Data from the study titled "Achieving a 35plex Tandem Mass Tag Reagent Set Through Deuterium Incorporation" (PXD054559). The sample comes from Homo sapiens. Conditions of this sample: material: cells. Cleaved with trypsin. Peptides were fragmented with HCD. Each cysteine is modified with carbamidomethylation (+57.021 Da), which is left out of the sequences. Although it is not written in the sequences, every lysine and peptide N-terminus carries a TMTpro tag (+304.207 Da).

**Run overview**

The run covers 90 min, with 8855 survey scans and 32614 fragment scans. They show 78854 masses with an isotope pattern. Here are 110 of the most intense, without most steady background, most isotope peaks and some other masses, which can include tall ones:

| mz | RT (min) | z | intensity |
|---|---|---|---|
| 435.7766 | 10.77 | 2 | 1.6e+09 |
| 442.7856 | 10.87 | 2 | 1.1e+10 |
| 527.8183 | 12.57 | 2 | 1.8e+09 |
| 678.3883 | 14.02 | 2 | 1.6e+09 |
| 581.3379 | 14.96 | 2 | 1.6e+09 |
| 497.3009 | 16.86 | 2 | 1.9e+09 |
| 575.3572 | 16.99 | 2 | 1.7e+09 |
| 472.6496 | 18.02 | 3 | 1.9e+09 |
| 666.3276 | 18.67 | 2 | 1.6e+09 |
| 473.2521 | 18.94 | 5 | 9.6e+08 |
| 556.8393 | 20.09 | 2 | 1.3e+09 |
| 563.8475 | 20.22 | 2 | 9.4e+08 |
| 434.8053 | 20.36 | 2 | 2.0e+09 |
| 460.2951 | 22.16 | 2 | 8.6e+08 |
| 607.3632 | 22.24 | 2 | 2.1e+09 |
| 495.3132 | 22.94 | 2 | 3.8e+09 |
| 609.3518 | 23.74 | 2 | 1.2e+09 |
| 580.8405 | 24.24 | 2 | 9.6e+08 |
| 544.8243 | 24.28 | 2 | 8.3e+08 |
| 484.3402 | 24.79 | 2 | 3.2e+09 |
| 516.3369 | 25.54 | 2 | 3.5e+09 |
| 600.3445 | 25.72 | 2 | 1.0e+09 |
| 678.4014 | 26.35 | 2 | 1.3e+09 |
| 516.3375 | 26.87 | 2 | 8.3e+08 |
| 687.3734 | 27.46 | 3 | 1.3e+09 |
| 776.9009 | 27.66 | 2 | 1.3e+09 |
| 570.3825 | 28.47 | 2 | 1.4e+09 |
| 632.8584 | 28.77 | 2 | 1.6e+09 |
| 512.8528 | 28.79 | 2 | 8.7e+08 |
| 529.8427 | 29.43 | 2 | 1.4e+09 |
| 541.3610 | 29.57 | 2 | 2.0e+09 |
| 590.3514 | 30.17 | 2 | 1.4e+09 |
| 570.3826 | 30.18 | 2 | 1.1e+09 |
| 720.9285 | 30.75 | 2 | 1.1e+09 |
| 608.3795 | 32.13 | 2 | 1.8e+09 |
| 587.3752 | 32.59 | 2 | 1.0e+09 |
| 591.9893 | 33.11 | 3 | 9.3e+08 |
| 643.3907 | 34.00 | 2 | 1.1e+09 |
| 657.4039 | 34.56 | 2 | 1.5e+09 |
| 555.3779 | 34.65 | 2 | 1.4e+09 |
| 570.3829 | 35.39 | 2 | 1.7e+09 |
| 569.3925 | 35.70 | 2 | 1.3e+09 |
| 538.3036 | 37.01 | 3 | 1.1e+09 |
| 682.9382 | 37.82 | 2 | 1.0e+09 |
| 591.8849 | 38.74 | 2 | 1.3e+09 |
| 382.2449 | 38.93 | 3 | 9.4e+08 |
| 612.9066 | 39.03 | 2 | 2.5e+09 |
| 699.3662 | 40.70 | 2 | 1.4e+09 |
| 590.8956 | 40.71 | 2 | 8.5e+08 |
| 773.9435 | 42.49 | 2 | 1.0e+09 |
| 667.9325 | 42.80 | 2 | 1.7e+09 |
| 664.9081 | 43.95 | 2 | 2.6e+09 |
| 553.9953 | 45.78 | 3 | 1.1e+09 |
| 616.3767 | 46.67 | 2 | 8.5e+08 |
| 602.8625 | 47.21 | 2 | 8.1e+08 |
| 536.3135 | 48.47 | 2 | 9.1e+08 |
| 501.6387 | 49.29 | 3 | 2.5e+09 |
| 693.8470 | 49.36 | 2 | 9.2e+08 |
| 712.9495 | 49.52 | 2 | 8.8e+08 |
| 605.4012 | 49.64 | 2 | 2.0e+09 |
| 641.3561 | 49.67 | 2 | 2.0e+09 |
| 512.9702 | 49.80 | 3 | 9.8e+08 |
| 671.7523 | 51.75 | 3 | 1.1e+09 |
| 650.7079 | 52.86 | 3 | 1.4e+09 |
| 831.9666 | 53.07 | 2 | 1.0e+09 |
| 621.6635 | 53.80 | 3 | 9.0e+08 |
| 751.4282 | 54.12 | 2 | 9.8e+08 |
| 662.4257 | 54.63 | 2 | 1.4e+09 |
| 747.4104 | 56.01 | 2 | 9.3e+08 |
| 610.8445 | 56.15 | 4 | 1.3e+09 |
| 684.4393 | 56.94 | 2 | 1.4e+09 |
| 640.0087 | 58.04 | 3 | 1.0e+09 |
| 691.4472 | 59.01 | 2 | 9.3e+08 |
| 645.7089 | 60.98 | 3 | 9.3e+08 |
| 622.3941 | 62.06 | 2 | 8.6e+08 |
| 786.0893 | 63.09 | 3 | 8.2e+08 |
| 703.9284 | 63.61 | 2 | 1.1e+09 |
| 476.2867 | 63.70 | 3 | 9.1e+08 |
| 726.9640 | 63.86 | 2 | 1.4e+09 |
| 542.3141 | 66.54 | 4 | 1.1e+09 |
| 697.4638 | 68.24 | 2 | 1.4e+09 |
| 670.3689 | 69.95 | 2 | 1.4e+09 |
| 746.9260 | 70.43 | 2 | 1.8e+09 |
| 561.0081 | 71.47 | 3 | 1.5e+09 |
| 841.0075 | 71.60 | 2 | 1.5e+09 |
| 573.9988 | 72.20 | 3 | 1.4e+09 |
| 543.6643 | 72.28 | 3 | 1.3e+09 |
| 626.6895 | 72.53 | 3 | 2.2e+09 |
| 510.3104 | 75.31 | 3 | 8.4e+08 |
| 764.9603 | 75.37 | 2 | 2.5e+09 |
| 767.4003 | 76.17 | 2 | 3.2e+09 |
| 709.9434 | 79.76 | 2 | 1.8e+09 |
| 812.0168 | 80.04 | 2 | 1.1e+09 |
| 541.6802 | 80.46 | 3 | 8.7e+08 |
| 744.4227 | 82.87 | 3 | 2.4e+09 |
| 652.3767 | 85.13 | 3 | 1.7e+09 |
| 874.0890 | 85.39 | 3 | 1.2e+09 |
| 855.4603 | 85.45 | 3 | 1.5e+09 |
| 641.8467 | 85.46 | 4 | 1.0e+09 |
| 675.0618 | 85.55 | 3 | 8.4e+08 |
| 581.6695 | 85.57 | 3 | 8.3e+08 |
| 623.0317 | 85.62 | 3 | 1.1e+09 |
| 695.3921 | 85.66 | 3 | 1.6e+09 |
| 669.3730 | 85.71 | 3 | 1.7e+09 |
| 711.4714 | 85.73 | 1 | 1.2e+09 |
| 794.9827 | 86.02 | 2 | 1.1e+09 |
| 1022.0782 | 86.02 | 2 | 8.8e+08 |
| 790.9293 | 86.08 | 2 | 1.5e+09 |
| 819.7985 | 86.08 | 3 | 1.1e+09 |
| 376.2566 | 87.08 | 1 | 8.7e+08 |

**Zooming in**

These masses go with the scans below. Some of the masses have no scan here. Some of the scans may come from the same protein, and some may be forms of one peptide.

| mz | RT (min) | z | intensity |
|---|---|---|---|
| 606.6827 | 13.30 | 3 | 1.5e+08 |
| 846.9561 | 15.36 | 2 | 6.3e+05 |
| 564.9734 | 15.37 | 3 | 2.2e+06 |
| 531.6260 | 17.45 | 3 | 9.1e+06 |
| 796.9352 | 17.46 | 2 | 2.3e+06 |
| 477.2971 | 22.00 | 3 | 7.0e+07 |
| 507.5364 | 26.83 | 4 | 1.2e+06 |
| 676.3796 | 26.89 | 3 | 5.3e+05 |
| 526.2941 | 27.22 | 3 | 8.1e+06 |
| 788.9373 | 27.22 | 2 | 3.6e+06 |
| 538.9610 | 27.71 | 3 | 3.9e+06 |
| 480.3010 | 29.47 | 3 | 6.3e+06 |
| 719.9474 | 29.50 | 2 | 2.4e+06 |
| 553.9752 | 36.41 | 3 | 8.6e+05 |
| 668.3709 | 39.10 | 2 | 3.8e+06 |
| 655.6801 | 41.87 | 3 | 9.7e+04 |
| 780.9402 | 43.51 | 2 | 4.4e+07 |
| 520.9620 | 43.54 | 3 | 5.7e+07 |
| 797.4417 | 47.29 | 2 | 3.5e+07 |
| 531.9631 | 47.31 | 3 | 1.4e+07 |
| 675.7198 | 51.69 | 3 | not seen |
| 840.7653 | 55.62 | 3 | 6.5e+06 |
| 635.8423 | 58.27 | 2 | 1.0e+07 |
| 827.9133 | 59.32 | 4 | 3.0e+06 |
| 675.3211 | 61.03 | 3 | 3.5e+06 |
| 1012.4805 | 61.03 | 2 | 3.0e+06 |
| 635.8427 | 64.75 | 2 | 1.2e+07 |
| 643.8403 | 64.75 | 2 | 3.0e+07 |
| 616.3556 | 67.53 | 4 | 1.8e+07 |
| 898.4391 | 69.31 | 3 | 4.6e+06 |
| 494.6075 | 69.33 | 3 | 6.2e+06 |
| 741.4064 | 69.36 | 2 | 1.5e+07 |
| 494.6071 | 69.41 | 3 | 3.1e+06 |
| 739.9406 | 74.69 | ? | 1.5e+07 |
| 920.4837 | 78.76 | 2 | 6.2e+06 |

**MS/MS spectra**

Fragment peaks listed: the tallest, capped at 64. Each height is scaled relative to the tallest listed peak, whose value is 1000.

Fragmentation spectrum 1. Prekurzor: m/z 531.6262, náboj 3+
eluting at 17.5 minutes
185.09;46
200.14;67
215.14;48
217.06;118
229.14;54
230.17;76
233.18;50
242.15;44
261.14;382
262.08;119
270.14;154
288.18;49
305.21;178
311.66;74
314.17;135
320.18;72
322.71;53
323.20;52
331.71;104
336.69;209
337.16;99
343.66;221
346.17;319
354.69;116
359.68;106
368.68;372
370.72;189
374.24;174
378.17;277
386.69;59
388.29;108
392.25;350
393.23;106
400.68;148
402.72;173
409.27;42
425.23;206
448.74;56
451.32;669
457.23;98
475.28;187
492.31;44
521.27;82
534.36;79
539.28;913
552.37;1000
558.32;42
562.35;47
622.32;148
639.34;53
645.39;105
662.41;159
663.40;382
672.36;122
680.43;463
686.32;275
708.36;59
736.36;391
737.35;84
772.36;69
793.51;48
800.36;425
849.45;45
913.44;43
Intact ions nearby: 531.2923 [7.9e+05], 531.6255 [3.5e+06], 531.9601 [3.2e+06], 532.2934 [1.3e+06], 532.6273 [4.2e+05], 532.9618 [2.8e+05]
Peptide call: SM[Oxidation]M[Oxidation]NLQTK
Chance of being right: 0.99
Peaks accounted for:
242.15 → internal LQ
262.08 → internal M[Oxidation]N
305.21 → intact tag
331.71 → y3-H2O++
392.25 → b1
451.32 → y1
475.28 → b2-CH4SO
521.27 → b2-H2O
534.36 → y2-H2O
539.28 → b2
552.37 → y2
622.32 → b3-CH4SO
662.41 → y3-H2O
663.40 → y3-NH3
680.43 → y3
686.32 → b3
736.36 → b4-CH4SO
772.36 → a4
793.51 → y4
800.36 → b4
849.45 → b5-CH4SO
913.44 → b5

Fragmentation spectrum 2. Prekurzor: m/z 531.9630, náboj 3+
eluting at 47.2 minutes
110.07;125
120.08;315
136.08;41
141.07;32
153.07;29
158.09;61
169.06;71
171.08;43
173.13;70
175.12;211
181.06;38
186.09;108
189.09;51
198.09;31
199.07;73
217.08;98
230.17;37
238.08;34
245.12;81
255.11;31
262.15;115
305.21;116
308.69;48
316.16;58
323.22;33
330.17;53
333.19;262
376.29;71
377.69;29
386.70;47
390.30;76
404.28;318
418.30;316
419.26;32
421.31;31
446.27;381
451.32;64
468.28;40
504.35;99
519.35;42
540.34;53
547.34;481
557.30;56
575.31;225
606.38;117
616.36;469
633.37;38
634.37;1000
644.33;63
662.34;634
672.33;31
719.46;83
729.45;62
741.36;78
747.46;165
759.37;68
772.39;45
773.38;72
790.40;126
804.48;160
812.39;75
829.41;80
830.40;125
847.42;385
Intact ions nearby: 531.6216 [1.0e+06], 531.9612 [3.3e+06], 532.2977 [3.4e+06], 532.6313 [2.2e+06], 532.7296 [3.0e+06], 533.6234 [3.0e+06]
Peptide call: LESLGQSELASR
Chance of being right: 0.99
Peaks accounted for:
158.09 → y1-NH3
175.12 → y1
186.09 → internal GQ
189.09 → internal ES-CO
199.07 → internal ES-H2O
217.08 → internal ES
245.12 → y2-NH3
262.15 → y2
305.21 → intact tag
316.16 → y3-NH3
330.17 → internal ESL
333.19 → y3
386.70 → y7-H2O++
390.30 → a1
418.30 → b1
446.27 → y4
519.35 → a2
547.34 → b2
557.30 → y5-H2O
575.31 → y5
606.38 → a3
616.36 → b3-H2O
634.37 → b3
644.33 → y6-H2O
662.34 → y6
719.46 → a4
729.45 → b4-H2O
747.46 → b4
772.39 → y7-H2O
773.38 → y7-NH3
790.40 → y7
804.48 → b5
829.41 → y8-H2O
830.40 → y8-NH3
847.42 → y8

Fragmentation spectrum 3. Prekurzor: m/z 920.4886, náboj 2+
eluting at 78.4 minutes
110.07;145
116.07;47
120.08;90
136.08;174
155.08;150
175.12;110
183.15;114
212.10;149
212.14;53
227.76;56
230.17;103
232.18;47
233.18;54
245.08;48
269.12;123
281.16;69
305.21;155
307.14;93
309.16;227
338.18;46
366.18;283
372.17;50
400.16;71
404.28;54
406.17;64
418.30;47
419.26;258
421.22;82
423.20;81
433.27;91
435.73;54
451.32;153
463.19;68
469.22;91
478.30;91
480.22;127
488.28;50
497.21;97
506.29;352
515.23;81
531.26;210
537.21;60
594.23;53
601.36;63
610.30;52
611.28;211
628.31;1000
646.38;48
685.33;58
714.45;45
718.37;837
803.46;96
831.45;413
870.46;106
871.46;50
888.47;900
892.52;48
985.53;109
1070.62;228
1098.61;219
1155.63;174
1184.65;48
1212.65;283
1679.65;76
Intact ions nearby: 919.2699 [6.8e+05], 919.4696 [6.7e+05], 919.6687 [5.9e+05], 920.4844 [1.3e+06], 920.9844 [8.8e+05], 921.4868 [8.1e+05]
Peptide call: NSPDLGPIGGPPNGML
Chance of being right: 0.90
Peaks accounted for:
155.08 → internal GP
212.10 → internal PN
269.12 → internal PNG
305.21 → intact tag
309.16 → internal PPN
366.18 → internal GPPN
400.16 → internal PNGM
419.26 → b1
478.30 → a2
488.28 → b2-H2O
497.21 → internal PPNGM
506.29 → b2
531.26 → y5
611.28 → y6-NH3
628.31 → y6
685.33 → y7
718.37 → b4
803.46 → a5
831.45 → b5
870.46 → b6-H2O
888.47 → b6
985.53 → b7
1070.62 → a8
1098.61 → b8
1155.63 → b9
1184.65 → a10
1212.65 → b10

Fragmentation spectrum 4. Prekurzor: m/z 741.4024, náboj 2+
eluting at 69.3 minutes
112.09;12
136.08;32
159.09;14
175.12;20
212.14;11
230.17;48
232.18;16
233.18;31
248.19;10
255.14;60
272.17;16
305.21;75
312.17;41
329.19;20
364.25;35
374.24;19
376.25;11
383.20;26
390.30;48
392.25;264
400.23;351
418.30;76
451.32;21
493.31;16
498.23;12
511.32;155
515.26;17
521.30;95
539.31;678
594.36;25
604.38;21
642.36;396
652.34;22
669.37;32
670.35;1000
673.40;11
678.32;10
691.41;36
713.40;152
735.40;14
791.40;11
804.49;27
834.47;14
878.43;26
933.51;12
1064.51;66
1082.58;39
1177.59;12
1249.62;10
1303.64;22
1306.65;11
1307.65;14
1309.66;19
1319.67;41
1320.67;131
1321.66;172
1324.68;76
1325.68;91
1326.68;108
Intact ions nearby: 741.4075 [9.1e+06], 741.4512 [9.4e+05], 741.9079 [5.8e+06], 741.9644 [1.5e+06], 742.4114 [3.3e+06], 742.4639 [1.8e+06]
Peptide call: IWSLYDAGPR
Chance of being right: 0.90
Peaks accounted for:
112.09 → imm(R-NH3)
136.08 → imm(Y)
159.09 → imm(W)
175.12 → y1
255.14 → y2-NH3
272.17 → y2
305.21 → intact tag
312.17 → y3-NH3
329.19 → y3
383.20 → y4-NH3
390.30 → a1
400.23 → y4
418.30 → b1
498.23 → y5-NH3
515.26 → y5
604.38 → b2
673.40 → b3-H2O
678.32 → y6
691.41 → b3
791.40 → y7
804.49 → b4
878.43 → y8
1064.51 → y9
1082.58 → b6

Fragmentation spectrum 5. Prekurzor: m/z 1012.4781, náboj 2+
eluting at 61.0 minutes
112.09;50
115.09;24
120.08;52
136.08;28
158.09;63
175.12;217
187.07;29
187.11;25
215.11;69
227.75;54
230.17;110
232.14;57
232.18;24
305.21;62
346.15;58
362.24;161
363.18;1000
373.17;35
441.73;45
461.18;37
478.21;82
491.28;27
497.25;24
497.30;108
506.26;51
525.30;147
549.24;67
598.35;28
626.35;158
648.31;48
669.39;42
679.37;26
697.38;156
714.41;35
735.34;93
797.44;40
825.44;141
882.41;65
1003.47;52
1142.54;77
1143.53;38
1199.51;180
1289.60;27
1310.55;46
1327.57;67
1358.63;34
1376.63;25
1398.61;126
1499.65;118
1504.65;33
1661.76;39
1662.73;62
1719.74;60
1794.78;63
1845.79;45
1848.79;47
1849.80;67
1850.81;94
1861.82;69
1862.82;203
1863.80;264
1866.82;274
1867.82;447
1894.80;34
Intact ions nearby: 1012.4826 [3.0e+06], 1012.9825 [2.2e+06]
Peptide call: GYTAQGEMFSVADMGR
Chance of being right: 0.99
Peaks accounted for:
112.09 → imm(R-NH3)
120.08 → imm(F)
136.08 → imm(Y)
158.09 → y1-NH3
175.12 → y1
187.07 → internal GE
187.11 → internal SV
215.11 → y2-NH3
232.14 → y2
305.21 → intact tag
346.15 → y3-NH3
362.24 → b1
363.18 → y3
373.17 → internal SVAD
461.18 → y4-NH3
478.21 → y4
497.30 → a2
525.30 → b2
549.24 → y5
598.35 → a3
626.35 → b3
648.31 → y6
669.39 → a4
679.37 → b4-H2O
697.38 → b4
735.34 → y7
797.44 → a5
825.44 → b5
882.41 → y8
1003.47 → parent-H2O++
1142.54 → b8
1199.51 → y11
1289.60 → b9
1310.55 → y12-NH3
1327.57 → y12
1358.63 → b10-H2O
1376.63 → b10
1398.61 → y13
1499.65 → y14
1661.76 → b13
1662.73 → y15

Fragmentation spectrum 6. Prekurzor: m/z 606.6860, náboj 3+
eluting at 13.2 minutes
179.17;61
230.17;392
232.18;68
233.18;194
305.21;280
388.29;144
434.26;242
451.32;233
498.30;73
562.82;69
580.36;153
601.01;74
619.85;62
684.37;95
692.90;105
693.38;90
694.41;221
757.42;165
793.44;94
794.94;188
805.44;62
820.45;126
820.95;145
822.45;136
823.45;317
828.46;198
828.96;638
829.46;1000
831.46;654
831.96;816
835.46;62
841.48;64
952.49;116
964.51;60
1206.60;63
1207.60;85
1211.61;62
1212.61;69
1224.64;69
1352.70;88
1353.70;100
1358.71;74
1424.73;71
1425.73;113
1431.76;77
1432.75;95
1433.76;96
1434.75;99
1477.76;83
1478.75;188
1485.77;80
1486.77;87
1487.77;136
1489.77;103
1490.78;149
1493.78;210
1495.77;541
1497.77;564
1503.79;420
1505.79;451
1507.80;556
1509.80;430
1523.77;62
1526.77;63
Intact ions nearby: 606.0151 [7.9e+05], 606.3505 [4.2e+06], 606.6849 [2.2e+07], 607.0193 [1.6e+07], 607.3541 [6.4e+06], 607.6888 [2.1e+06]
Peptide call: EKEENEK
Chance of being right: 0.90
Peaks accounted for:
305.21 → intact tag
434.26 → b1
451.32 → y1
498.30 → b3++
562.82 → b4++
580.36 → y2
601.01 → parent-NH3+++
619.85 → b5++
684.37 → b6++
692.90 → y6++
694.41 → y3
805.44 → y4-H2O
823.45 → y4
952.49 → y5

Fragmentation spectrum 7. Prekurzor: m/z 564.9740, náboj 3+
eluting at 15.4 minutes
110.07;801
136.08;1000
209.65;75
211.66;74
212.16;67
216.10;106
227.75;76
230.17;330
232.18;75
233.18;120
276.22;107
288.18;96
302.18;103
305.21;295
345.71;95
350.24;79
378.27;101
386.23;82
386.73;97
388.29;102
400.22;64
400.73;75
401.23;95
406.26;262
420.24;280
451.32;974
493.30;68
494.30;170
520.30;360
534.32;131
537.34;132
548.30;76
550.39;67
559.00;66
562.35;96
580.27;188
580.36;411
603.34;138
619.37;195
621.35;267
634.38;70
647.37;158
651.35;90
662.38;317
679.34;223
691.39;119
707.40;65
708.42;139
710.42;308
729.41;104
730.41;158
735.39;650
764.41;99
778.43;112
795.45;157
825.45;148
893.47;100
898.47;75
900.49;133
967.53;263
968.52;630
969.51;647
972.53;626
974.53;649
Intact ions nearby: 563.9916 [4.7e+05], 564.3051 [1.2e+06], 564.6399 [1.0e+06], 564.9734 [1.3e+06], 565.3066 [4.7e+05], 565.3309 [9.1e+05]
Peptide call: TNTNYSQEK
Chance of being right: 0.99
Peaks accounted for:
136.08 → imm(Y)
305.21 → intact tag
345.71 → y3-H2O++
378.27 → a1
406.26 → b1
451.32 → y1
520.30 → b2
562.35 → y2-H2O
580.36 → y2
603.34 → b3-H2O
621.35 → b3
691.39 → y3-NH3
707.40 → a4
708.42 → y3
735.39 → b4
778.43 → y4-NH3
795.45 → y4

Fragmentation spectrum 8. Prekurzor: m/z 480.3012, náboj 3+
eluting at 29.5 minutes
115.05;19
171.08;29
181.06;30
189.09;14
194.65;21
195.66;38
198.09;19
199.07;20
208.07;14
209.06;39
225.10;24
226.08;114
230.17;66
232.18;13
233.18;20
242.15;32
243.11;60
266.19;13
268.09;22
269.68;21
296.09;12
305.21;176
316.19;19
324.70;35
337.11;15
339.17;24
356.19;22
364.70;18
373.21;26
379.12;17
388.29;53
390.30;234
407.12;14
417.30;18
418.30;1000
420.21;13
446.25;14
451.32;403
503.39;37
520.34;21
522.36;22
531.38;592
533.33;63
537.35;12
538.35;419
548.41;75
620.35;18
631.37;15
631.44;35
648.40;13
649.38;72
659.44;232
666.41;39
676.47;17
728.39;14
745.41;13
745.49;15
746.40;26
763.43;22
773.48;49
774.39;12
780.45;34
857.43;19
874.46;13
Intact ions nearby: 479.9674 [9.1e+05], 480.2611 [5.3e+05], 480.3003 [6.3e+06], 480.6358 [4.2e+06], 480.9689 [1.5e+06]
Peptide call: ILQNQSK
Chance of being right: 0.99
Peaks accounted for:
242.15 → internal LQ
243.11 → internal QN
269.68 → y2++
305.21 → intact tag
324.70 → y3-H2O++
390.30 → a1
418.30 → b1
446.25 → y5-NH3++
451.32 → y1
503.39 → a2
520.34 → y2-H2O
531.38 → b2
538.35 → y2
631.44 → a3
648.40 → y3-H2O
649.38 → y3-NH3
659.44 → b3
666.41 → y3
745.49 → a4
763.43 → y4-NH3
773.48 → b4
780.45 → y4

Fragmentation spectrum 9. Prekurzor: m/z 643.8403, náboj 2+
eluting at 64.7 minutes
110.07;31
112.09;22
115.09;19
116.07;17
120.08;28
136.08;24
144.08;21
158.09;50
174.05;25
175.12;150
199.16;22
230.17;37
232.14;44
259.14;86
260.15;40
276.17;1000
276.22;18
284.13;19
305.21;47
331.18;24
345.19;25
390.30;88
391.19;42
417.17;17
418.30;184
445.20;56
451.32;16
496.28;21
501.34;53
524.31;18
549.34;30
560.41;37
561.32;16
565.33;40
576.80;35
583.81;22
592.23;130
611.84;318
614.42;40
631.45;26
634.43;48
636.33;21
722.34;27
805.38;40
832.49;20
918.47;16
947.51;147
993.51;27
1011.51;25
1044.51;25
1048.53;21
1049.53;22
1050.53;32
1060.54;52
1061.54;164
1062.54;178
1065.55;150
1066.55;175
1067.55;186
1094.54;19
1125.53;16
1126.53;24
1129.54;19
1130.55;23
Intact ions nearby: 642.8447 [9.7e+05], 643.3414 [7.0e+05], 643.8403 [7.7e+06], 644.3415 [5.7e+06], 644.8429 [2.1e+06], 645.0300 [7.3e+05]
Peptide call: LM[Oxidation]IW[Dioxidation]DTR
Chance of being right: 0.90
Peaks accounted for:
112.09 → imm(R-NH3)
158.09 → y1-NH3
175.12 → y1
259.14 → y2-NH3
276.17 → y2
305.21 → intact tag
390.30 → a1
391.19 → y3
418.30 → b1
501.34 → b2-CH4SO
565.33 → b2
592.23 → y4-NH3
611.84 → parent-CH4SO++
614.42 → b3-CH4SO
722.34 → y5
805.38 → y6-CH4SO
832.49 → b4-CH4SO
947.51 → b5-CH4SO
993.51 → b5-H2O
1011.51 → b5

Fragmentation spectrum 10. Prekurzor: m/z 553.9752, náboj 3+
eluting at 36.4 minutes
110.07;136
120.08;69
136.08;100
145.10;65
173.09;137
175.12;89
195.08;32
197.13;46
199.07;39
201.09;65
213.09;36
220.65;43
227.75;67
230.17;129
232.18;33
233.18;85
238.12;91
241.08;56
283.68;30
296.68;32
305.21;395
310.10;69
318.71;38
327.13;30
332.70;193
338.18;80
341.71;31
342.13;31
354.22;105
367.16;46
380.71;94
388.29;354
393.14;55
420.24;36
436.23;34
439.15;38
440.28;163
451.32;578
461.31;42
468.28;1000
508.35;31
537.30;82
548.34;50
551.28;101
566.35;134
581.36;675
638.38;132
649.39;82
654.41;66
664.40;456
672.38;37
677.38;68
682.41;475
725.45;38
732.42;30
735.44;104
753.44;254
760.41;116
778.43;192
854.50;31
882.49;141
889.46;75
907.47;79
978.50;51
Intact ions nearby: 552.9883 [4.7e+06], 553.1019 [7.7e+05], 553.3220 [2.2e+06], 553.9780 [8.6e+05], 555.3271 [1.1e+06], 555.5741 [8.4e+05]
Peptide call: YLTAEET[Dehydrated]DK
Chance of being right: 0.80
Other contenders: YLTAEE[Dehydrated]TDK - 0.05
Peaks accounted for (first sequence):
136.08 → imm(Y)
145.10 → internal TA-CO
173.09 → internal TA
195.08 → internal ET[Dehydrated]-H2O
199.07 → internal T[Dehydrated]D
201.09 → internal AE
213.09 → internal ET[Dehydrated]
283.68 → y2++
305.21 → intact tag
342.13 → internal EET[Dehydrated]
380.71 → y4-H2O++
440.28 → a1
451.32 → y1
468.28 → b1
548.34 → y2-H2O
566.35 → y2
581.36 → b2
649.39 → y3
654.41 → a3
664.40 → b3-H2O
682.41 → b3
725.45 → a4
735.44 → b4-H2O
753.44 → b4
760.41 → y4-H2O
778.43 → y4
854.50 → a5
882.49 → b5
889.46 → y5-H2O
907.47 → y5
978.50 → y6

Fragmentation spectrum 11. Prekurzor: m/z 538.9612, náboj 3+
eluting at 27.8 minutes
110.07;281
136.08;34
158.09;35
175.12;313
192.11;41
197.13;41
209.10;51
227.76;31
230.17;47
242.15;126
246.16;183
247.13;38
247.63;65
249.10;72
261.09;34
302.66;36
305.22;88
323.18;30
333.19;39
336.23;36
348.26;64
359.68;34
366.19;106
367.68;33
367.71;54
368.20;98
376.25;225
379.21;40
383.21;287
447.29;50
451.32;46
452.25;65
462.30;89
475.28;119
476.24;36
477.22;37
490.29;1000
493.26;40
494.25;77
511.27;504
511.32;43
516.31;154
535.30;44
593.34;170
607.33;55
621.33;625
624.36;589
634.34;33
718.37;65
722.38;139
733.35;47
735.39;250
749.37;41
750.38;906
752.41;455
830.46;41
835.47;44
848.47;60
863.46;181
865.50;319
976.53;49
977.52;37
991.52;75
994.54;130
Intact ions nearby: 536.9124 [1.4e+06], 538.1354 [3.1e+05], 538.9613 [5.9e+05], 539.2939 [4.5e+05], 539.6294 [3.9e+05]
Peptide call: ANMELQLQHAR
Chance of being right: 0.99
Peaks accounted for:
110.07 → imm(H)
158.09 → y1-NH3
175.12 → y1
192.11 → y3++
209.10 → internal HA
242.15 → internal LQ
246.16 → y2
247.63 → y4-NH3++
261.09 → internal ME
305.22 → intact tag
348.26 → a1
366.19 → y3-NH3
368.20 → y6-NH3++
376.25 → b1
379.21 → internal LQH
383.21 → y3
462.30 → a2
490.29 → b2
493.26 → y4-H2O
494.25 → y4-NH3
511.27 → y4
593.34 → a3
607.33 → y5-NH3
621.33 → b3
624.36 → y5
722.38 → a4
733.35 → b4-NH3
735.39 → y6-NH3
750.38 → b4
752.41 → y6
835.47 → a5
848.47 → y7-NH3
863.46 → b5
865.50 → y7
976.53 → y8-H2O
977.52 → y8-NH3
991.52 → b6
994.54 → y8

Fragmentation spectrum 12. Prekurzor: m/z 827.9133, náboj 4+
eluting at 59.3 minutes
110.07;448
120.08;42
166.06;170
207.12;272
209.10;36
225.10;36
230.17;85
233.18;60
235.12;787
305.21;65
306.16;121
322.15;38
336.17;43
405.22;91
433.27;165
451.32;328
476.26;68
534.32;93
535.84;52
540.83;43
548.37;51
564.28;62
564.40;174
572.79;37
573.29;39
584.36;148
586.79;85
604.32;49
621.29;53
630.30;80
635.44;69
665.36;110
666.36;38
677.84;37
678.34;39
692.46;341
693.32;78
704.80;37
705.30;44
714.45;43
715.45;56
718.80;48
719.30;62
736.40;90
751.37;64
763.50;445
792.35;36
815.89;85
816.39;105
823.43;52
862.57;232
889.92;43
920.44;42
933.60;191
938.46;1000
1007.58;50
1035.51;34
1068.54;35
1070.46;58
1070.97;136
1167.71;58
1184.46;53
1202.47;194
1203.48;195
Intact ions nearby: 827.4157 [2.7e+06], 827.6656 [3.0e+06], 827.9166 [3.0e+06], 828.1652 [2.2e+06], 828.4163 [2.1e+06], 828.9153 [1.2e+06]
Peptide call: QTMASDPHSLEEFCSDPHAVAGALK via the M+2 peak
Chance of being right: 0.99
Peaks accounted for:
110.07 → imm(H)
120.08 → imm(F)
207.12 → internal PH-CO
209.10 → internal HA
225.10 → internal HS
235.12 → internal PH
305.21 → intact tag
306.16 → internal PHA
322.15 → internal PHS
405.22 → internal PHAV
433.27 → b1
451.32 → y1
476.26 → internal PHAVA
534.32 → b2
535.84 → y8++
564.28 → internal PHSLE
564.40 → y2
584.36 → y9++
586.79 → b8++
621.29 → b9-H2O++
630.30 → b9++
635.44 → y3
665.36 → b3
677.84 → b10-H2O++
678.34 → b10-H2O++ isotope
692.46 → y4
693.32 → internal PHSLEE
736.40 → b4
751.37 → b11++
763.50 → y5
815.89 → b12++
816.39 → b12++ isotope
823.43 → b5
862.57 → y6
920.44 → b6-H2O
933.60 → y7
938.46 → b6
1035.51 → b7
1070.46 → b16++
1070.97 → b16++ isotope
1167.71 → y9

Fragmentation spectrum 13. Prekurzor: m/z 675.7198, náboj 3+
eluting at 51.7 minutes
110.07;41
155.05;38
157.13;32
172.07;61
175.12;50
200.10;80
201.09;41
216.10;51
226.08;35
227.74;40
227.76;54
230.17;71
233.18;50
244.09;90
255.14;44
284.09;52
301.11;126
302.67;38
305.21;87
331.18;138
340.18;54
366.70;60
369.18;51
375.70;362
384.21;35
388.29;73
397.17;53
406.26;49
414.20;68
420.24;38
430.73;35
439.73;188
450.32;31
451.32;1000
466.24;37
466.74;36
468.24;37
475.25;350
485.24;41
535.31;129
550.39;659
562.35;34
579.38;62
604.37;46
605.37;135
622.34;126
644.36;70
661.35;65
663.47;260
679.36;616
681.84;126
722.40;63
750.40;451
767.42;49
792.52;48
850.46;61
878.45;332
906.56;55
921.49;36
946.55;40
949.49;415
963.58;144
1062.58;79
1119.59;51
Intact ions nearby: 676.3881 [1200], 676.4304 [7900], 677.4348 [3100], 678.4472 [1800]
Peptide call: TESGAQALGNELVK
Chance of being right: 0.99
Peaks accounted for:
172.07 → internal GN
200.10 → internal AQ
216.10 → internal SGA
226.08 → internal NE-H2O
244.09 → internal NE
301.11 → internal GNE
305.21 → intact tag
406.26 → b1
414.20 → internal LGNE
451.32 → y1
535.31 → b2
550.39 → y2
622.34 → b3
661.35 → b4-H2O
663.47 → y3
679.36 → b4
722.40 → a5
750.40 → b5
792.52 → y4
850.46 → a6
878.45 → b6
906.56 → y5
921.49 → a7
946.55 → y6-NH3
949.49 → b7
963.58 → y6
1062.58 → b8
1119.59 → b9

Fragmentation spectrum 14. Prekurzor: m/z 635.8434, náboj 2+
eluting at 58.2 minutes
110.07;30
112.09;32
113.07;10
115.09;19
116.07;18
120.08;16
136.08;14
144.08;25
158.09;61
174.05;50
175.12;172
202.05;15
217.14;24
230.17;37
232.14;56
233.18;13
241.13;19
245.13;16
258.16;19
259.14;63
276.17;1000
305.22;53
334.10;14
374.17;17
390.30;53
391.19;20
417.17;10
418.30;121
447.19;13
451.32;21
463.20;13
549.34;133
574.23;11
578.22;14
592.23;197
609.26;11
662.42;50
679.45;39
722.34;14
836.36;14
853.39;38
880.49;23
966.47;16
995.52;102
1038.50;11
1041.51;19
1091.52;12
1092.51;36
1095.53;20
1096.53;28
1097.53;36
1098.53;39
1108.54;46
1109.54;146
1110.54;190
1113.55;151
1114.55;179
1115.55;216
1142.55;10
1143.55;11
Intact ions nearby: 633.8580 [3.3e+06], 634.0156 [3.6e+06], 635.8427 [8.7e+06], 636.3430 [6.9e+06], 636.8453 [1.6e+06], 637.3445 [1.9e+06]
Compared with scan 9, the neutral mass is about 15.99 Da lighter. Shared peaks include that scan's b1, y1, y2, y3 and y5. Moved by the same mass: that scan's b2 to 549.34, b5 to 995.52.
Peptide call: LMIW[Dioxidation]DTR
Chance of being right: 0.90
Peaks accounted for:
112.09 → imm(R-NH3)
158.09 → y1-NH3
175.12 → y1
217.14 → internal MI-CO
245.13 → internal MI
258.16 → y2-H2O
259.14 → y2-NH3
276.17 → y2
305.22 → intact tag
334.10 → internal W[Dioxidation]D
374.17 → y3-NH3
390.30 → a1
391.19 → y3
418.30 → b1
447.19 → internal IW[Dioxidation]D
463.20 → internal MIW[Dioxidation]
549.34 → b2
578.22 → internal MIW[Dioxidation]D
592.23 → y4-NH3
609.26 → y4
662.42 → b3
722.34 → y5
836.36 → y6-NH3
853.39 → y6
880.49 → b4
995.52 → b5

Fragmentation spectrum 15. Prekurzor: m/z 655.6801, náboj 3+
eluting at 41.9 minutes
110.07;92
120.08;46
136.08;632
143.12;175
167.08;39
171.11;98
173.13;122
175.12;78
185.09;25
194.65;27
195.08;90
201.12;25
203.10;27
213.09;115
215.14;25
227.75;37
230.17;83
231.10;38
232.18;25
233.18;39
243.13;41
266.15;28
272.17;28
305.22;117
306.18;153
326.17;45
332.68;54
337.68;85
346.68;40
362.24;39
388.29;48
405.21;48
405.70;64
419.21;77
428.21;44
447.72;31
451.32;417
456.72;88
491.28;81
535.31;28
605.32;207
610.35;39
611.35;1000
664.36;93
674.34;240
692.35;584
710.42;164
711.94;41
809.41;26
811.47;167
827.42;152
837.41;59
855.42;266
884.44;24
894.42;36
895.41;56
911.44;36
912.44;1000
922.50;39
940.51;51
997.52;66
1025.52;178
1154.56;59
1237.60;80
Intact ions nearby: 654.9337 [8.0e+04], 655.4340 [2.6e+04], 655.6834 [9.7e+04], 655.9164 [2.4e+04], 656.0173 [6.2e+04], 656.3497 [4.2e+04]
Peptide call: GENSYGLETVCK
Chance of being right: 0.99
Peaks accounted for:
136.08 → imm(Y)
143.12 → internal GL-CO
171.11 → internal GL
173.13 → internal TV-CO
201.12 → internal TV
203.10 → internal ET-CO
213.09 → internal ET-H2O
215.14 → internal LE-CO
231.10 → internal ET
243.13 → internal LE
305.22 → intact tag
306.18 → y2++
362.24 → b1
451.32 → y1
491.28 → b2
605.32 → b3
611.35 → y2
664.36 → a4
674.34 → b4-H2O
692.35 → b4
710.42 → y3
811.47 → y4
827.42 → a5
837.41 → b5-H2O
855.42 → b5
884.44 → a6
894.42 → b6-H2O
895.41 → b6-NH3
912.44 → b6
922.50 → y5-H2O
940.51 → y5
997.52 → a7
1025.52 → b7
1154.56 → b8
1237.60 → b9-H2O

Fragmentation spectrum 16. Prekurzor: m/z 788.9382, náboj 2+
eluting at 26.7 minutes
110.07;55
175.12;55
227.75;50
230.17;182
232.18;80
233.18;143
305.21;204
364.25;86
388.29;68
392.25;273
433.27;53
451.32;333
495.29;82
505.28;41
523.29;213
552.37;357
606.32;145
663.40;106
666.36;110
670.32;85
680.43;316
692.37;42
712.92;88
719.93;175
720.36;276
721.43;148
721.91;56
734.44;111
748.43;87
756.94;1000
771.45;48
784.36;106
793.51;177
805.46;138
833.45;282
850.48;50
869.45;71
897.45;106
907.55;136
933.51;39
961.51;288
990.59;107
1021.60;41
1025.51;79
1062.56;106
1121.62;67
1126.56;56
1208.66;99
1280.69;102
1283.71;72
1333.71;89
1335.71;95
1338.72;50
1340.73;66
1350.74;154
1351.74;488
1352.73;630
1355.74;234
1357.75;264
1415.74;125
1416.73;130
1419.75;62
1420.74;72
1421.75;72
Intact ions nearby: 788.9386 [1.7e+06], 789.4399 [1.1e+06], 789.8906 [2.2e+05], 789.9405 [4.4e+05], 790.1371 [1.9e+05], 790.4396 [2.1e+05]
Relative to scan 1, this peptide measures about 15.99 Da lighter. The peaks in common include scan 1's b1, y1, y2, y3 and y4. Shifted by that mass: that scan's b2 to 523.29, b3 to 670.32, b4 to 784.36, b5 to 897.45.
Peptide call: SMM[Oxidation]NLQTK
Chance of being right: 0.99
Peaks accounted for:
305.21 → intact tag
364.25 → a1
392.25 → b1
451.32 → y1
495.29 → a2
505.28 → b2-H2O
523.29 → b2
552.37 → y2
606.32 → b3-CH4SO
663.40 → y3-NH3
670.32 → b3
680.43 → y3
720.36 → b4-CH4SO
756.94 → parent-CH4SO++
784.36 → b4
793.51 → y4
833.45 → b5-CH4SO
869.45 → a5
897.45 → b5
907.55 → y5
961.51 → b6-CH4SO
990.59 → y6-CH4SO
1025.51 → b6
1062.56 → b7-CH4SO
1121.62 → y7-CH4SO
1126.56 → b7

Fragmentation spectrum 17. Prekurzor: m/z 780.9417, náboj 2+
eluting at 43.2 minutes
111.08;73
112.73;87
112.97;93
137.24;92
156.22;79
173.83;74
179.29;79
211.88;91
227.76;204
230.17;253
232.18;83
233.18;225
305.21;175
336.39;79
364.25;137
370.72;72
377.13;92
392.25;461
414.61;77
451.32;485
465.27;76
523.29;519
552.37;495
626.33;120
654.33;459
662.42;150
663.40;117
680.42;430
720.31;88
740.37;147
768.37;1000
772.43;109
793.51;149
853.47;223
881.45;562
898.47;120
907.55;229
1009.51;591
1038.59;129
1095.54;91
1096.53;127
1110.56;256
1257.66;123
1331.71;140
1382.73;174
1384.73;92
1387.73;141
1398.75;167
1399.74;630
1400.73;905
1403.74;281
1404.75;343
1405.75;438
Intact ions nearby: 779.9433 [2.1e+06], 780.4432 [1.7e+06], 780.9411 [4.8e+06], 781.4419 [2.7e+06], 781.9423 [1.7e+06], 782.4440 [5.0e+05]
Against scan 16, the neutral mass is about 15.99 Da lighter. Recurring here: scan 16's b1, b2, y1, y2, y3, y4 and y5. Moved by the same mass: that scan's b3 to 654.33, b4 to 768.37, b5 to 881.45, b6 to 1009.51, b7 to 1110.56.
Peptide call: SMMNLQTK
Chance of being right: 0.99
Peaks accounted for:
305.21 → intact tag
364.25 → a1
377.13 → internal MMN
392.25 → b1
451.32 → y1
523.29 → b2
552.37 → y2
626.33 → a3
654.33 → b3
662.42 → y3-H2O
663.40 → y3-NH3
680.42 → y3
768.37 → b4
772.43 → parent-NH3++
793.51 → y4
853.47 → a5
881.45 → b5
907.55 → y5
1009.51 → b6
1038.59 → y6
1110.56 → b7

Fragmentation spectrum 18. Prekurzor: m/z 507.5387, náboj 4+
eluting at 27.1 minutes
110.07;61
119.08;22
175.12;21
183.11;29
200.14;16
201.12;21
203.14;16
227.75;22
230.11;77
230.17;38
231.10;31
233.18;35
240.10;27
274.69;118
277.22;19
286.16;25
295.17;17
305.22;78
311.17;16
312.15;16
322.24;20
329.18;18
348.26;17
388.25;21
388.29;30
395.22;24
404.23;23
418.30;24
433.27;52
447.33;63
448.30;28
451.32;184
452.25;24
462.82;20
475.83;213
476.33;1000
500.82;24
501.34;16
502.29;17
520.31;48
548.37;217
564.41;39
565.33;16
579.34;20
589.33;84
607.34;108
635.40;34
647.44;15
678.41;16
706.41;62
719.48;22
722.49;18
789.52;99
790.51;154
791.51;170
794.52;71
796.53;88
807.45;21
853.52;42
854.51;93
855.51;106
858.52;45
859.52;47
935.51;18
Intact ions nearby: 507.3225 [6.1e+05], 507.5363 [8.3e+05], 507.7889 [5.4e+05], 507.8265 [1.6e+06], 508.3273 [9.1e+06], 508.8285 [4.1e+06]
Peptide call: QSSVTQVTEQSPK
Chance of being right: 0.99
Peaks accounted for:
274.69 → y2++
305.22 → intact tag
311.17 → internal VTQ-H2O
329.18 → internal VTQ
433.27 → b1
451.32 → y1
502.29 → b2-H2O
520.31 → b2
548.37 → y2
579.34 → a3
589.33 → b3-H2O
607.34 → b3
635.40 → y3
678.41 → a4
706.41 → b4
807.45 → b5
935.51 → b6

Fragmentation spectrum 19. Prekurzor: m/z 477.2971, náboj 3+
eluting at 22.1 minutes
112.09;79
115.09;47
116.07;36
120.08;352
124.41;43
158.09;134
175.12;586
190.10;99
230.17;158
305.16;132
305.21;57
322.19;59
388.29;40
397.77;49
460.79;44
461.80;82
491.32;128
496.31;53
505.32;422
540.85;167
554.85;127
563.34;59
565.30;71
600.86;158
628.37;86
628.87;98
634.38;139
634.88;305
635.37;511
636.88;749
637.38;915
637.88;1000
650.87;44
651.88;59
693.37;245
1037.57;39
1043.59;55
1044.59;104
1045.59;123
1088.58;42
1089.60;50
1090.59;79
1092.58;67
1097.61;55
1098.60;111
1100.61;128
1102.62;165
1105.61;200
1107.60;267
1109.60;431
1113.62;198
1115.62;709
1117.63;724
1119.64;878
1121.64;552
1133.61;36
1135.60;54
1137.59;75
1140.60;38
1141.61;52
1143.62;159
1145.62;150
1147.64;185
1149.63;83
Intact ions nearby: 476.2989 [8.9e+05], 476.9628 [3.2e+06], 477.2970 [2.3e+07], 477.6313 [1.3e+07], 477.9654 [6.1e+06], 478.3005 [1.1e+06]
Peptide call: KGAGSVFR
Chance of being right: 0.99
Peaks accounted for:
112.09 → imm(R-NH3)
120.08 → imm(F)
158.09 → y1-NH3
175.12 → y1
305.16 → y2-NH3
305.21 → intact tag
322.19 → y2
397.77 → b2++
461.80 → b4++
496.31 → b5-H2O++
505.32 → b5++
554.85 → b6++
565.30 → y5
693.37 → y7

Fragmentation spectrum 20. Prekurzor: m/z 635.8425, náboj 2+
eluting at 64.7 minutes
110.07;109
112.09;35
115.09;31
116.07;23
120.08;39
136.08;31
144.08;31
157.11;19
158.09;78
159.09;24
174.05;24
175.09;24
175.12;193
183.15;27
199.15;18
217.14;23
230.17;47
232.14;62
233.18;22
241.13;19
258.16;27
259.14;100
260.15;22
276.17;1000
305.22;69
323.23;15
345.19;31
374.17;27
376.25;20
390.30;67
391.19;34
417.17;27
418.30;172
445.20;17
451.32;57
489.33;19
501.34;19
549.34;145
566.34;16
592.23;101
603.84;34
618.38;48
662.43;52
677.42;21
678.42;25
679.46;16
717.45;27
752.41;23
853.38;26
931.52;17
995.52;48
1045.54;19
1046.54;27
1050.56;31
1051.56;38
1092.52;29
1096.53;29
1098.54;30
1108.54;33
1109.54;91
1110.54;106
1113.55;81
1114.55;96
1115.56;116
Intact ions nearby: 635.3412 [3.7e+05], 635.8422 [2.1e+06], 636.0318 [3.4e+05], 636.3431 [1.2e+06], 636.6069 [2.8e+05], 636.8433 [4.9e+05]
Same precursor as scan 14, but 6 min later. Shared peaks include scan 14's b1, b2, b3, b5, y1, y2, y3 and y6.
Peptide call: LMIW[Dioxidation]DTR
Chance of being right: 0.90
Peaks accounted for:
112.09 → imm(R-NH3)
157.11 → y1-H2O
158.09 → y1-NH3
159.09 → imm(W)
175.12 → y1
258.16 → y2-H2O
259.14 → y2-NH3
276.17 → y2
305.22 → intact tag
374.17 → y3-NH3
390.30 → a1
391.19 → y3
418.30 → b1
549.34 → b2
592.23 → y4-NH3
662.43 → b3
853.38 → y6
995.52 → b5

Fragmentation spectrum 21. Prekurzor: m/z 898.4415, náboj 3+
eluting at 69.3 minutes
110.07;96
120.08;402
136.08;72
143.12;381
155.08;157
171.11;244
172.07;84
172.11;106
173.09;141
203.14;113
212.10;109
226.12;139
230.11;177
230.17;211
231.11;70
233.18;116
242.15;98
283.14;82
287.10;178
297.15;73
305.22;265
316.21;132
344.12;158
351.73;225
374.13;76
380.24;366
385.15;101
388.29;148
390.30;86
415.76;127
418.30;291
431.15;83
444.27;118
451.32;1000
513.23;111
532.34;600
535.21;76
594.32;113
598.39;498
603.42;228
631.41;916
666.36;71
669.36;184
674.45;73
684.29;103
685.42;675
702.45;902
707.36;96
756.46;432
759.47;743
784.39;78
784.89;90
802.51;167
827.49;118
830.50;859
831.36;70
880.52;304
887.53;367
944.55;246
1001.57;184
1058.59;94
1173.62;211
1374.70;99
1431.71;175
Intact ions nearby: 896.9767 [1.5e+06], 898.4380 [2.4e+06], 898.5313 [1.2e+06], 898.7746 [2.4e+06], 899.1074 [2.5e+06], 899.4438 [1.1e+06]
Peptide call: LNVAGAGGGGDSGGGPGAATDGNFTAGLA
Chance of being right: 0.99
Peaks accounted for:
120.08 → imm(F)
143.12 → internal VA-CO
155.08 → internal GP
171.11 → internal VA
172.07 → internal GN
173.09 → internal AT
203.14 → y2
212.10 → internal GGP
226.12 → internal PGA
230.11 → internal TAG
242.15 → y3-H2O
283.14 → internal GPGA
287.10 → internal DGN
297.15 → internal PGAA
305.22 → intact tag
390.30 → a1
418.30 → b1
513.23 → internal PGAATD
532.34 → b2
603.42 → a3
631.41 → b3
674.45 → a4
685.42 → b4-NH3
702.45 → b4
759.47 → b5
802.51 → a6
830.50 → b6
887.53 → b7
944.55 → b8
1001.57 → b9
1058.59 → b10
1173.62 → b11
1374.70 → b14
1431.71 → b15

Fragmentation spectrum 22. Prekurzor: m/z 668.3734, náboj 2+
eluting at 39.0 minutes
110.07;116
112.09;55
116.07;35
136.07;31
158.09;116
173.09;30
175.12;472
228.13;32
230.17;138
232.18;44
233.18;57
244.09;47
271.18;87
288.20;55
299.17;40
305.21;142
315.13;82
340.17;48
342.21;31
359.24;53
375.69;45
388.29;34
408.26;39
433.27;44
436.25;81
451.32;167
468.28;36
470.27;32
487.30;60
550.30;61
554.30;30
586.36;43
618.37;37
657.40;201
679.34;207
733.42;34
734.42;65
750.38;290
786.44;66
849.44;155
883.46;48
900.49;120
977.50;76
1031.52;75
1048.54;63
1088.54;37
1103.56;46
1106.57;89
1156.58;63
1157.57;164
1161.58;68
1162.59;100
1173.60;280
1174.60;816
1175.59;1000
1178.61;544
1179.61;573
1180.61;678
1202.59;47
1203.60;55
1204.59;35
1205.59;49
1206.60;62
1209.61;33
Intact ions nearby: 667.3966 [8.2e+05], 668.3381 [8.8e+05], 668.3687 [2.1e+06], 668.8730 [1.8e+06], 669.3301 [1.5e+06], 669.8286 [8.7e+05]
Peptide call: MNEAVQALR
Chance of being right: 0.99
Peaks accounted for:
112.09 → imm(R-NH3)
158.09 → y1-NH3
175.12 → y1
271.18 → y2-NH3
288.20 → y2
299.17 → internal AVQ
305.21 → intact tag
315.13 → internal NEA
342.21 → y3-NH3
359.24 → y3
408.26 → a1
436.25 → b1
470.27 → y4-NH3
487.30 → y4
550.30 → b2
586.36 → y5
657.40 → y6
679.34 → b3
750.38 → b4
786.44 → y7
849.44 → b5
883.46 → y8-NH3
900.49 → y8
977.50 → b6
1031.52 → b7-NH3
1048.54 → b7

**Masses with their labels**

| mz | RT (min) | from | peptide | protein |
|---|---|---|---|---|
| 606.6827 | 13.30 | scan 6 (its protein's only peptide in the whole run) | EKEENEK | PSMA7 (or a close relative) (rests on one peptide) |
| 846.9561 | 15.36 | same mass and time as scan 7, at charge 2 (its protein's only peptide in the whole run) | TNTNYSQEK | ELL (rests on one peptide) |
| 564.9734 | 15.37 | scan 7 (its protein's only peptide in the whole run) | TNTNYSQEK | ELL (rests on one peptide) |
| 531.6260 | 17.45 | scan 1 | SM[Oxidation]M[Oxidation]NLQTK | TOP1 |
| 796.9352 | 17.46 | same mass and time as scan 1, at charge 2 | SM[Oxidation]M[Oxidation]NLQTK | TOP1 |
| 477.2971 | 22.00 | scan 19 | KGAGSVFR | RPL8 |
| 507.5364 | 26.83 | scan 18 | QSSVTQVTEQSPK | ZNF638 |
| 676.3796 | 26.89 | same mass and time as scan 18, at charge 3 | QSSVTQVTEQSPK | ZNF638 |
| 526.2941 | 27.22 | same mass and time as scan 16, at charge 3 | SMM[Oxidation]NLQTK | TOP1 |
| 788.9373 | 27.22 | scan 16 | SMM[Oxidation]NLQTK | TOP1 |
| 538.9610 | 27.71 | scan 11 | ANMELQLQHAR | MIPOL1 |
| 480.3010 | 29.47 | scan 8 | ILQNQSK | DSN1 |
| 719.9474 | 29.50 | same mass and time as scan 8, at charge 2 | ILQNQSK | DSN1 |
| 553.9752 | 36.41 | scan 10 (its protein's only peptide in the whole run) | YLTAEET[Dehydrated]DK (site uncertain) | NCOA5 (rests on one peptide) |
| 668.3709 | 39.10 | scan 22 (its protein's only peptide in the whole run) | MNEAVQALR | GMIP (rests on one peptide) |
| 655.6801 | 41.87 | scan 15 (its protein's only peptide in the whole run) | GENSYGLETVCK | MTMR2 (rests on one peptide) |
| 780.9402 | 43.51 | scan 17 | SMMNLQTK | TOP1 |
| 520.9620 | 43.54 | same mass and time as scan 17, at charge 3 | SMMNLQTK | TOP1 |
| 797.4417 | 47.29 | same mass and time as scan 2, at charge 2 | LESLGQSELASR | SPG21 |
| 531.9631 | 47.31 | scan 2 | LESLGQSELASR | SPG21 |
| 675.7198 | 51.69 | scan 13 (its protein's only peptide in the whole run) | TESGAQALGNELVK | DOCK9 (rests on one peptide) |
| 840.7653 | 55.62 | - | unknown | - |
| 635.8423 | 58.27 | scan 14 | LMIW[Dioxidation]DTR | RBBP4 (or a close relative) |
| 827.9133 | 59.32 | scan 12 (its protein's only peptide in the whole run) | QTMASDPHSLEEFCSDPHAVAGALK via the M+2 peak | BARGIN (or a close relative) (rests on one peptide) |
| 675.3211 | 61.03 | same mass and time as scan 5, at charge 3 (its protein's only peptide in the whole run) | GYTAQGEMFSVADMGR | ACTMAP (rests on one peptide) |
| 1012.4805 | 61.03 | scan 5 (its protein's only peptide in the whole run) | GYTAQGEMFSVADMGR | ACTMAP (rests on one peptide) |
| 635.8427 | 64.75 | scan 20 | LMIW[Dioxidation]DTR | RBBP4 (or a close relative) |
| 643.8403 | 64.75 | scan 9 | LM[Oxidation]IW[Dioxidation]DTR | RBBP4 (or a close relative) |
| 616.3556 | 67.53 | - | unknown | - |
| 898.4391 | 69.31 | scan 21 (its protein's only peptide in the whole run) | LNVAGAGGGGDSGGGPGAATDGNFTAGLA | ZBTB7A (rests on one peptide) |
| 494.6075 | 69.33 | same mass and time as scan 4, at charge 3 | IWSLYDAGPR | SPG21 |
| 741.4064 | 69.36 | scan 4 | IWSLYDAGPR | SPG21 |
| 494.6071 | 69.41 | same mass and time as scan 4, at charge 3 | IWSLYDAGPR | SPG21 |
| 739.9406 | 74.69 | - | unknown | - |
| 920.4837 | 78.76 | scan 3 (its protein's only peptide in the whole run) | NSPDLGPIGGPPNGML | PUM2 (rests on one peptide) |

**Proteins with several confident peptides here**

- Scans 2 and 4: 2 peptides of Maspardin (SPG21, Q9NZD8). These scans cover residues 31-40 and 188-199 of its 308 residues.